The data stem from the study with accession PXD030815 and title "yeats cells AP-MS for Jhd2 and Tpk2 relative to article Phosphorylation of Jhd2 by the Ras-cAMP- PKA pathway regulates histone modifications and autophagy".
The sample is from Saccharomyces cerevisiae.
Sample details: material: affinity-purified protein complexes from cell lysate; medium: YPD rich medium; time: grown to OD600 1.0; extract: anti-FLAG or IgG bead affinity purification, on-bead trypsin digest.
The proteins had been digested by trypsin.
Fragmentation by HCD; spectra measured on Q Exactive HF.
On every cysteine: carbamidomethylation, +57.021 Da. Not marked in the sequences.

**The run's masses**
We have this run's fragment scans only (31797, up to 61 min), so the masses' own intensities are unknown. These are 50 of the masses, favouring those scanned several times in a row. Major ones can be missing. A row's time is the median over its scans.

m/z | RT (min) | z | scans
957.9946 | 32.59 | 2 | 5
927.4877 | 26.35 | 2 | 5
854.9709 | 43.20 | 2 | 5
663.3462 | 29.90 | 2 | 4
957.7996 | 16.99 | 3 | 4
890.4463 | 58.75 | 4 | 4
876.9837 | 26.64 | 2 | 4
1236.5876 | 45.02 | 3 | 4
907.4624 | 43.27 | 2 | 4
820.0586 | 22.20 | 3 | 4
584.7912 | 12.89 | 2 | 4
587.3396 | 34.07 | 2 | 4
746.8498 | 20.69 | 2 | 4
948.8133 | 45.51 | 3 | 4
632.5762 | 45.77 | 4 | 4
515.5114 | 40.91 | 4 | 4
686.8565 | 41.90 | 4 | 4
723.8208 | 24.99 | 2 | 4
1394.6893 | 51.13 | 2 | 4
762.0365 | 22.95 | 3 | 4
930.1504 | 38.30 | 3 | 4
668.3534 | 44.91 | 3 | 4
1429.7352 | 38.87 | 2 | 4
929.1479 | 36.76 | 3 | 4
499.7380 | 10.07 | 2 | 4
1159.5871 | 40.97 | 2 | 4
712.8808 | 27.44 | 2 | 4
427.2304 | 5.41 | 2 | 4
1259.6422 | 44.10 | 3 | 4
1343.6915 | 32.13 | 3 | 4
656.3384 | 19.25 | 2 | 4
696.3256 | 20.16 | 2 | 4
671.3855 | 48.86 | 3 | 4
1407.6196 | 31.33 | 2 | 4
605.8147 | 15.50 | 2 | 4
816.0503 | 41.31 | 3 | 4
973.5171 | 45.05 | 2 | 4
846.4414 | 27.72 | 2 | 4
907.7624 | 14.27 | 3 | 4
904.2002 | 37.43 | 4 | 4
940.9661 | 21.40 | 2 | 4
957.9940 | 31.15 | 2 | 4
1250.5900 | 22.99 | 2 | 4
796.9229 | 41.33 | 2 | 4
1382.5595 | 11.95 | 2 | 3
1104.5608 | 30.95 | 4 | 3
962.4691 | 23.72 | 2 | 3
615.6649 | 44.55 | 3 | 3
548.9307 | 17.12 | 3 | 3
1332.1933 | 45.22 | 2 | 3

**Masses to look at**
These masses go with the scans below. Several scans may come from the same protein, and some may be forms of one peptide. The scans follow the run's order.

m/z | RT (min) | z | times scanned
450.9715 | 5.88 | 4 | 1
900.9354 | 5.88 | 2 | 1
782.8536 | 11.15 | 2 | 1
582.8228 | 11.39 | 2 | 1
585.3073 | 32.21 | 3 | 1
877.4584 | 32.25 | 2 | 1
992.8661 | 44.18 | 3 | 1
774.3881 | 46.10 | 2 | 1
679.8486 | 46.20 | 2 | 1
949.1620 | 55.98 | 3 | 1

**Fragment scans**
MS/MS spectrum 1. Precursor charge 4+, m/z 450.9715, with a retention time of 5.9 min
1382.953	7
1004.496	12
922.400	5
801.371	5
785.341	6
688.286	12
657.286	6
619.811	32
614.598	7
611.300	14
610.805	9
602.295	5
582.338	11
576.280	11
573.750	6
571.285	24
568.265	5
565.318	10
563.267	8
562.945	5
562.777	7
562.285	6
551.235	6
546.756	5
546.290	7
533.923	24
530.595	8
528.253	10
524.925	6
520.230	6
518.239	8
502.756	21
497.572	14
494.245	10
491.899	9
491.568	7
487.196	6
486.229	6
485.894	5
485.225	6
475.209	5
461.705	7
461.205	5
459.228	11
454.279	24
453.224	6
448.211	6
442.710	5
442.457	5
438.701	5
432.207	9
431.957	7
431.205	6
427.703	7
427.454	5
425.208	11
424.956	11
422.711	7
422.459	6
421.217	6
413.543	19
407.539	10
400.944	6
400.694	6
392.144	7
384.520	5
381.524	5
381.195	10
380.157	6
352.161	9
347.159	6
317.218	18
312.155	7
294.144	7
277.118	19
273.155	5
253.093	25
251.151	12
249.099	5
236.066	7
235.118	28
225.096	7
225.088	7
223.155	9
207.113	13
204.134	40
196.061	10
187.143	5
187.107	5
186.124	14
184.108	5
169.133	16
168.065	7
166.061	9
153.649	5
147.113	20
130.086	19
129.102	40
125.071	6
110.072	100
Peak identities:
ion	m/z
immonium H	110.072
y1-H2O	129.102
y1-NH3	130.086
y1	147.113
a2	184.108
y2-H2O	186.124
y2-NH3	187.107
y2	204.134
internal HI-CO	223.155
internal HP	235.118
internal HI	251.151
internal DH	253.093
b3-NH3	294.144
internal PVD	312.155
y3	317.218
internal VDH	352.161
y11+++	381.195
y12+++	413.543
y16++++	422.459
y16++++ iso1	422.711
b8++	427.703
y4	454.279
y13+++	459.228
y10-NH3++	494.245
y14+++	497.572
y10++	502.756
internal PHGGGN	520.230
y15+++	530.595
y11-NH3++	562.777
y16+++	562.945
y5-NH3	565.318
y11++	571.285
y5	582.338
y12-NH3++	611.300
y12++	619.811
y10	1004.496
Peptide: NPVDHPHGGGNHQHIGK
Certainty: 0.99
Protein: Large ribosomal subunit protein uL2B (RPL2B, P0CX46)

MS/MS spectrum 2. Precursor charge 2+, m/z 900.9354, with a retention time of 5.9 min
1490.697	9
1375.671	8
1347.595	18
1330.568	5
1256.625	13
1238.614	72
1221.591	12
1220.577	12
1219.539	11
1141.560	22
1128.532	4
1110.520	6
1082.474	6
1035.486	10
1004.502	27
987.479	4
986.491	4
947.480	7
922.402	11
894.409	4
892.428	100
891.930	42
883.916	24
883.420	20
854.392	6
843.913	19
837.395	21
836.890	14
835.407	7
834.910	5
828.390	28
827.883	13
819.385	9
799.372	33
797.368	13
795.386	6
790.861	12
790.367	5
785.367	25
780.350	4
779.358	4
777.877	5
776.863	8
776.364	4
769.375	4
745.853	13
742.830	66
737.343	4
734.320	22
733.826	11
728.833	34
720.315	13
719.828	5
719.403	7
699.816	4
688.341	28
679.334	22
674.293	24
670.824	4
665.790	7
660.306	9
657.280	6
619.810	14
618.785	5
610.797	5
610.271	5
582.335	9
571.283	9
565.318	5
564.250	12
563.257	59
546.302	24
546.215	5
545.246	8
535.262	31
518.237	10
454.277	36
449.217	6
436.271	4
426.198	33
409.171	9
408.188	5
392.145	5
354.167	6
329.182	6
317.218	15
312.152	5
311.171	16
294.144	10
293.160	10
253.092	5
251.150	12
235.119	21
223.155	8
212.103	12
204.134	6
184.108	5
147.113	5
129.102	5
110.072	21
The same neutral mass as scan 1, in a different charge state and at about the same time. The peaks in common include scan 1's y1, y2, y3, y4, y5, y10, y11++ and y12++.
Peak identities:
ion	m/z
immonium H	110.072
y1-H2O	129.102
y1	147.113
a2	184.108
y2	204.134
b2	212.103
internal HI-CO	223.155
internal HP	235.119
internal HI	251.150
internal DH	253.092
b3-H2O	293.160
b3-NH3	294.144
b3	311.171
y3	317.218
b4-H2O	408.188
b4-NH3	409.171
b4	426.198
internal PVDH	449.217
y4	454.277
a5	535.262
b5-H2O	545.246
b5	563.257
y11++	571.283
y5	582.335
b12++	610.271
y12++	619.810
b6	660.306
b13-NH3++	665.790
y13++	688.341
b14-H2O++	733.826
b14-NH3++	734.320
y14-NH3++	737.343
b14++	742.830
y14++	745.853
a7	769.375
b7-H2O	779.358
b15-H2O++	790.367
b15-NH3++	790.861
y15++	795.386
b7	797.368
b15++	799.372
b16++	827.883
y16-H2O++	834.910
y16-NH3++	835.407
y16++	843.913
b8	854.392
precursor-H2O++	891.930
precursor-NH3++	892.428
y9	947.480
y10-NH3	987.479
y10	1004.502
b11	1082.474
y11	1141.560
b12	1219.539
y12-NH3	1221.591
y12	1238.614
b13-NH3	1330.568
b13	1347.595
y13	1375.671
y14	1490.697
Peptide: NPVDHPHGGGNHQHIGK
Certainty: 0.99
Protein: Large ribosomal subunit protein uL2B (RPL2B, P0CX46)

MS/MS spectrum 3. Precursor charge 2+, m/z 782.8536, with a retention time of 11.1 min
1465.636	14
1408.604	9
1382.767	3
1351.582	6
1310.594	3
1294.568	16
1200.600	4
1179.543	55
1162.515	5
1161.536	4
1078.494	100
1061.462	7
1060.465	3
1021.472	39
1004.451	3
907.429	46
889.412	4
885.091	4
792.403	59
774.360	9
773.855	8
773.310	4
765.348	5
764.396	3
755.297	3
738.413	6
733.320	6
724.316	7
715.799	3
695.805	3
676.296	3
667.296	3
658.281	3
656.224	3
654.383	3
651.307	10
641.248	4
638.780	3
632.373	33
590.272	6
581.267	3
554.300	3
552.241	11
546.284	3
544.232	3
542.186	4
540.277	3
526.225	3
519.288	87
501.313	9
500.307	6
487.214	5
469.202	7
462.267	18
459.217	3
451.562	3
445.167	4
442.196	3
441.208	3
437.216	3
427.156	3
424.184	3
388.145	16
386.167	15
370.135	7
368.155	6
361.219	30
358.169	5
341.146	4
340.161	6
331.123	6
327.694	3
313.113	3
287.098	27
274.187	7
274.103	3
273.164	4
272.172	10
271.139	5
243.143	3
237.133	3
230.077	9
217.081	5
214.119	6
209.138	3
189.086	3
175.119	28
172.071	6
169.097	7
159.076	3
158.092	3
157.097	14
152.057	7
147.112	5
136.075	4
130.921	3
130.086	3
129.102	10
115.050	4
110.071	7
Peak identities:
ion	m/z
internal GG	115.050
a2	129.102
b2	157.097
y1-NH3	158.092
internal TG	159.076
internal GN	172.071
y1	175.119
internal TS	189.086
b3	214.119
internal DT	217.081
internal ND	230.077
a4	243.143
b4	271.139
internal GDT	274.103
y2	274.187
internal GND	287.098
internal GGDT	331.123
a5	358.169
y3	361.219
b5-H2O	368.155
b5	386.167
internal DTGN	388.145
a6	459.217
y4	462.267
b6-H2O	469.202
b6	487.214
y5	519.288
b7-H2O	526.225
b7	544.232
y11-H2O++	581.267
y11++	590.272
y6	632.373
y12-H2O++	638.780
b8-NH3	641.248
b8	658.281
y13-H2O++	667.296
y13++	676.296
y14-H2O++	695.805
y15-H2O++	724.316
y15++	733.320
b9-H2O	755.297
b9	773.310
precursor-H2O++	773.855
precursor-H2O++ iso1	774.360
y7	792.403
y8-H2O	889.412
y8	907.429
y9-NH3	1004.451
y9	1021.472
y10-NH3	1061.462
y10	1078.494
y11-H2O	1161.536
y11-NH3	1162.515
y11	1179.543
y12	1294.568
y13	1351.582
y14	1408.604
y15	1465.636
Peptide: VGGGDTGNDCLGTSVR
Certainty: 0.99
Protein: Glutamate synthase [NADH] (GLT1, Q12680)

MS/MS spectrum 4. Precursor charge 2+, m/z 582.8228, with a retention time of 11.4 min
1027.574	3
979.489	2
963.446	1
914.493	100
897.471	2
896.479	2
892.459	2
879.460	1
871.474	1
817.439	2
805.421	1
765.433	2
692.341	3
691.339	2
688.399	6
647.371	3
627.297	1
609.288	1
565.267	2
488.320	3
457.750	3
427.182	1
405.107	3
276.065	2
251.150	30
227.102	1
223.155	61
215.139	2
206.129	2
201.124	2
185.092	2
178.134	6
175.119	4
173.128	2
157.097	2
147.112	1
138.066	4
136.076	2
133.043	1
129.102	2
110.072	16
Peak identities:
ion	m/z
immonium H	110.072
internal TV-CO	173.128
y1	175.119
internal TV	201.124
a2	223.155
internal PE	227.102
b2	251.150
internal PEAE	427.182
y8++	457.750
y4	488.320
internal PEAETV	627.297
y6	688.399
y7	817.439
y8-H2O	896.479
y8-NH3	897.471
y8	914.493
y9	1027.574
Peptide: HIPEAETVIR
Certainty: 0.99
Protein: Saccharopine dehydrogenase [NADP(+), L-glutamate-forming] (LYS9, P38999)

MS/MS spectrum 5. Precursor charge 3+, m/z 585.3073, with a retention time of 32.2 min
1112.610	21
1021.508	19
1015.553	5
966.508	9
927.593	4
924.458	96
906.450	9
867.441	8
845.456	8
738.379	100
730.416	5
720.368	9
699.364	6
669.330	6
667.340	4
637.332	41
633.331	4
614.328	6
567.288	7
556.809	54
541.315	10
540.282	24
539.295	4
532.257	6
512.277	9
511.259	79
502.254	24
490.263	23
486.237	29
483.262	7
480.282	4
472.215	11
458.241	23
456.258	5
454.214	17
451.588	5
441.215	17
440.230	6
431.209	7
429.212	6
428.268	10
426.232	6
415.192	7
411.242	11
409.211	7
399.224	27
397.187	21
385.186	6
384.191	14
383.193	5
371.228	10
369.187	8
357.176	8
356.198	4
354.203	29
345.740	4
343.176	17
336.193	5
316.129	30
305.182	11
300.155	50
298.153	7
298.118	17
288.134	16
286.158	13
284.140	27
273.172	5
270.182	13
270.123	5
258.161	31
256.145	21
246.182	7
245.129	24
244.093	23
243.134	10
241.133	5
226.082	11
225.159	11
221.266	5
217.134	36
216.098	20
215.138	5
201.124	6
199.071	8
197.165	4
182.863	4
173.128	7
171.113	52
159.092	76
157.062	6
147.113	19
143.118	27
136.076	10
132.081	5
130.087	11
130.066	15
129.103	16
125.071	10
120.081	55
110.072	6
Peak identities:
ion	m/z
immonium H	110.072
y1-H2O	129.103
y1-NH3	130.087
immonium Y	136.076
y1	147.113
a2	216.098
b2-H2O	226.082
b2	244.093
y2	246.182
b3	357.176
y4	480.282
y10++	556.809
y11++	614.328
y13++	699.364
y6	730.416
y7	845.456
y9	1015.553
y10	1112.610
Peptide: NEIGLDPGIDHLYAVK
Certainty: 0.90
Protein: Saccharopine dehydrogenase [NADP(+), L-glutamate-forming] (LYS9, P38999)

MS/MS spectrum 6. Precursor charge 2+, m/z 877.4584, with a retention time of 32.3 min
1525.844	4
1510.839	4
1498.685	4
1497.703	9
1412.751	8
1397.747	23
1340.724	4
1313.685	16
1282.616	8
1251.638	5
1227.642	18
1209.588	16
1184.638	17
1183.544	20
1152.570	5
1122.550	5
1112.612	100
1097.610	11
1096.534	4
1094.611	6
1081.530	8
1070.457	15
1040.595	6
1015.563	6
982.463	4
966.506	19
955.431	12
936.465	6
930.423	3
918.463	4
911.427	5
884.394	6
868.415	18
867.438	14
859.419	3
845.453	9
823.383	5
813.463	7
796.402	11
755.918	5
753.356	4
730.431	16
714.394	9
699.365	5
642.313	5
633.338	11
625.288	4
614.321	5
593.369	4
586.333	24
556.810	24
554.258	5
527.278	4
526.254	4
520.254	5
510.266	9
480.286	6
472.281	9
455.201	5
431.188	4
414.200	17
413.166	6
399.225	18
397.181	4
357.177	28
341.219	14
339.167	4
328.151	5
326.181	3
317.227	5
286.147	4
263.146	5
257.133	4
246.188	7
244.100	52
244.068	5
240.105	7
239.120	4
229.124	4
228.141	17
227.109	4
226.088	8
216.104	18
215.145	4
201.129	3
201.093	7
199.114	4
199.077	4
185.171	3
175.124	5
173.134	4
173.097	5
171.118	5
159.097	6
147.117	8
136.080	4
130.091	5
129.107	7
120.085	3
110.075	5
Same neutral mass as scan 5, in a different charge state and at about the same time. The peaks in common include scan 5's b3, y4, y6, y7, y9, y10, y10++ and y11++.
Peak identities:
ion	m/z
b3-H2O	339.167
b3	357.177
internal IGLD	399.225
b4	414.200
y4	480.286
internal PGIDH	520.254
b5	527.278
y10++	556.810
y5	593.369
y11++	614.321
b6-NH3	625.288
internal PGIDHL	633.338
b6	642.313
y6	730.431
y14++	755.918
y7	845.453
y9	1015.563
y10-H2O	1094.611
y10	1112.612
y11	1227.642
y12	1340.724
y13	1397.747
y14	1510.839
Peptide: NEIGLDPGIDHLYAVK
Certainty: 0.99
Protein: Saccharopine dehydrogenase [NADP(+), L-glutamate-forming] (LYS9, P38999)

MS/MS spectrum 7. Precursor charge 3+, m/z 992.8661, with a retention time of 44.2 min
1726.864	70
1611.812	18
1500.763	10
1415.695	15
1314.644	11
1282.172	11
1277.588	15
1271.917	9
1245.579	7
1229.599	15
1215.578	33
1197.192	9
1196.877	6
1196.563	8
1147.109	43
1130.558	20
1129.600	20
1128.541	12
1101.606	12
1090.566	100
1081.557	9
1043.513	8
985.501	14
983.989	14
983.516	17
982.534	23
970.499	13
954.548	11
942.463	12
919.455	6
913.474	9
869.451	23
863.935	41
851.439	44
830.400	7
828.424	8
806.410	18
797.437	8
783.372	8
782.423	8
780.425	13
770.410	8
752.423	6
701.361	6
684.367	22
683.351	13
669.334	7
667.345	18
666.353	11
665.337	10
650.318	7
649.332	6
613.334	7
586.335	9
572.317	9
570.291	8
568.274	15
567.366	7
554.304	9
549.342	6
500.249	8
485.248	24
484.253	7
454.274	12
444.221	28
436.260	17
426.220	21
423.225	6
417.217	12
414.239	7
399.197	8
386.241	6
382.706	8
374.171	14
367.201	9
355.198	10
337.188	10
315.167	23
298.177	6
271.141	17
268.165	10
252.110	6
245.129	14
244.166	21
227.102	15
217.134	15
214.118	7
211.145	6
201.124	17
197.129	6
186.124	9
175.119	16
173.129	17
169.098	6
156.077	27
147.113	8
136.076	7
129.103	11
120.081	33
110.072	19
Peak identities:
ion	m/z
a2	173.129
y1	175.119
internal NV-CO	186.124
internal VP	197.129
b2	201.124
internal LP	211.145
internal NV	214.118
internal PE	227.102
internal PLG	268.165
internal NVG	271.141
b3	315.167
internal EKP-H2O	337.188
internal EKP	355.198
a4	386.241
b4	414.239
y4	444.221
y5-H2O	554.304
b6-NH3	568.274
y5	572.317
b7-H2O	666.353
b7-NH3	667.345
y6-H2O	683.351
b7	684.367
y6	701.361
b8-NH3	780.425
y15-H2O++	806.410
y7	830.400
y16++	863.935
y17++	913.474
y19++	985.501
y9	1043.513
y21-H2O++	1081.557
y21++	1090.566
y10	1130.558
y22++	1147.109
y11	1229.599
y25++	1282.172
y14	1500.763
y15-H2O	1611.812
y16	1726.864
Peptide: SLNVGNVLPLGSVPEGTIVSNVEEKPGDR
Certainty: 0.90
Protein: Large ribosomal subunit protein uL2B (RPL2B, P0CX46)

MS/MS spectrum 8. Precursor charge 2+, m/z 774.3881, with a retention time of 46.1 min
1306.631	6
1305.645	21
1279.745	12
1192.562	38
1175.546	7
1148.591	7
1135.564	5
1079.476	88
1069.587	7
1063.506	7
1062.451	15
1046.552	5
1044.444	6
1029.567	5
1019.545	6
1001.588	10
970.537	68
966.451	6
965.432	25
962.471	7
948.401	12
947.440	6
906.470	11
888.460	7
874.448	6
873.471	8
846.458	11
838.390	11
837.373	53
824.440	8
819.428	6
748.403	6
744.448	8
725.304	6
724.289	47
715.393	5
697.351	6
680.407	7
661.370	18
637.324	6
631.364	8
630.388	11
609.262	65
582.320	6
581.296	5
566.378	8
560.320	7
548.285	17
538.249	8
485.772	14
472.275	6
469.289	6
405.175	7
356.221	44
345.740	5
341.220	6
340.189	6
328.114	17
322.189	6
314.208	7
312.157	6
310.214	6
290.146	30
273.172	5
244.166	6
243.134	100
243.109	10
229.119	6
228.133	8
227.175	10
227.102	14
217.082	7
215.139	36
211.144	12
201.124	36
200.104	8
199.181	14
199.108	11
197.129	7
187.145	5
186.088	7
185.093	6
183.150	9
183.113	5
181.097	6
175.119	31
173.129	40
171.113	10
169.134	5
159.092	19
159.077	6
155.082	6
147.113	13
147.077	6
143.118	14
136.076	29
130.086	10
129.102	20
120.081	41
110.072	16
Peak identities:
ion	m/z
immonium F	120.081
y1	175.119
internal LL-CO	199.181
internal LD-CO	201.124
a2	215.139
internal LL	227.175
internal LN	228.133
internal LD	229.119
internal NQ	243.109
b2	243.134
y2	290.146
internal LLN	341.220
b3	356.221
y3	405.175
y5	609.262
y6	724.289
y7	837.373
y8-NH3	948.401
y8	965.432
y9-NH3	1062.451
y9	1079.476
y10	1192.562
y11	1305.645
Peptide: LELLNQLDGFDDR
Certainty: 0.99
Protein: 26S proteasome regulatory subunit 4 homolog (RPT2, P40327)

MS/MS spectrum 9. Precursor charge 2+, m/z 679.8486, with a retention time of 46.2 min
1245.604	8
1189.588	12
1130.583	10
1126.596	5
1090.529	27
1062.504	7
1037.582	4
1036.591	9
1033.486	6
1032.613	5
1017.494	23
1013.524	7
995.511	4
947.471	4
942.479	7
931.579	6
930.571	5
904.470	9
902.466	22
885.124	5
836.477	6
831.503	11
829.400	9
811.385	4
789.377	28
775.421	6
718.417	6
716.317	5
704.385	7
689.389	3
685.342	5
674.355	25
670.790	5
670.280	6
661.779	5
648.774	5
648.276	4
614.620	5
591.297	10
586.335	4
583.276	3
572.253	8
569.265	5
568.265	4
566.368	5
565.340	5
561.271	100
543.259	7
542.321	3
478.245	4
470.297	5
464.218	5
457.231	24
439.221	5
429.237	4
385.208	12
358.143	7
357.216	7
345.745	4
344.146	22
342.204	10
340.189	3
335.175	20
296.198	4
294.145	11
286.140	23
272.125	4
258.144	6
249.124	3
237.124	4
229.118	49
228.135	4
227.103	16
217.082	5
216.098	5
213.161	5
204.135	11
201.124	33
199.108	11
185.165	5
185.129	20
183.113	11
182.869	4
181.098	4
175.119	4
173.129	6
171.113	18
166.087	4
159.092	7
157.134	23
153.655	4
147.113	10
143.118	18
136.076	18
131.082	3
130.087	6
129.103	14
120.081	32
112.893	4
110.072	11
Peak identities:
ion	m/z
y1-H2O	129.103
y1-NH3	130.087
y1	147.113
a2	201.124
y2	204.135
b2	229.118
y3	335.175
internal IPE	340.189
b3	342.204
internal DLD	344.146
internal PEM	358.143
a4	429.237
b4-H2O	439.221
b4	457.231
y4	464.218
y5-H2O	543.259
y5	561.271
y6	674.355
b6	685.342
y7	789.377
y8	902.466
y9	1017.494
y10	1130.583
y11	1245.604
Peptide: LDLDLDIPEMGK
Certainty: 0.99
Protein: Glutamate synthase [NADH] (GLT1, Q12680)

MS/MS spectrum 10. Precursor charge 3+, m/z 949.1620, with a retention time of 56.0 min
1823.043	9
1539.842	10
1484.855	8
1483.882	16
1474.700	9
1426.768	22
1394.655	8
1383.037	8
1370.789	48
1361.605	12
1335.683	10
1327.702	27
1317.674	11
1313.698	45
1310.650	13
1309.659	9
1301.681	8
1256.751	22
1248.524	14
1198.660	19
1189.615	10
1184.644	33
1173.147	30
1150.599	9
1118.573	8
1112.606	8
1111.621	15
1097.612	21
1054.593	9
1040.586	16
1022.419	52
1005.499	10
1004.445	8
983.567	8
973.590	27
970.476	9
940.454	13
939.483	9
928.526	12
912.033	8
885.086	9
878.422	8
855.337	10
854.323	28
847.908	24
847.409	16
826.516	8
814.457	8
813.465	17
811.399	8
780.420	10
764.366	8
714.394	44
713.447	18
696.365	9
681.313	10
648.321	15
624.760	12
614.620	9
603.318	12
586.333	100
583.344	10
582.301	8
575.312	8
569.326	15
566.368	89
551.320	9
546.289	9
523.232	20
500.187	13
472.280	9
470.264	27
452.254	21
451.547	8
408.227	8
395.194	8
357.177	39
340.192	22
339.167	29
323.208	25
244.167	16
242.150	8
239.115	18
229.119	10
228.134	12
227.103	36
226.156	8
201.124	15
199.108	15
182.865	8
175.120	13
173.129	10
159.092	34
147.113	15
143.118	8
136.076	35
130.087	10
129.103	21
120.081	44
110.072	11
Peak identities: nothing assigned
Peptide: unidentified

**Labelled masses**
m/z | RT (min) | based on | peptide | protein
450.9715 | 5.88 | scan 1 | NPVDHPHGGGNHQHIGK | RPL2B
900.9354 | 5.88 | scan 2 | NPVDHPHGGGNHQHIGK | RPL2B
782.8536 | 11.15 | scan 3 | VGGGDTGNDCLGTSVR | GLT1
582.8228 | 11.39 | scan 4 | HIPEAETVIR | LYS9
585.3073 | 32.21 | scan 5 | NEIGLDPGIDHLYAVK | LYS9
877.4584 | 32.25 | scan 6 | NEIGLDPGIDHLYAVK | LYS9
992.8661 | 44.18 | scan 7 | SLNVGNVLPLGSVPEGTIVSNVEEKPGDR | RPL2B
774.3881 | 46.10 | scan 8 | LELLNQLDGFDDR | RPT2
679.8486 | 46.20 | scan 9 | LDLDLDIPEMGK | GLT1
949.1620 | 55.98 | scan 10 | not assigned | -

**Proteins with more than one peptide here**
- Scans 1, 2 and 7: 2 peptides of Large ribosomal subunit protein uL2B (RPL2B, P0CX46). These scans cover residues 95-123 and 205-221 of its 254 residues.
- Scans 3 and 9: 2 peptides of Glutamate synthase [NADH] (GLT1, Q12680). These scans cover residues 113-124 and 1927-1942 of its 2145 residues.
- Scans 4, 5 and 6: 2 peptides of Saccharopine dehydrogenase [NADP(+), L-glutamate-forming] (LYS9, P38999). These scans cover residues 120-135 and 233-242 of its 446 residues.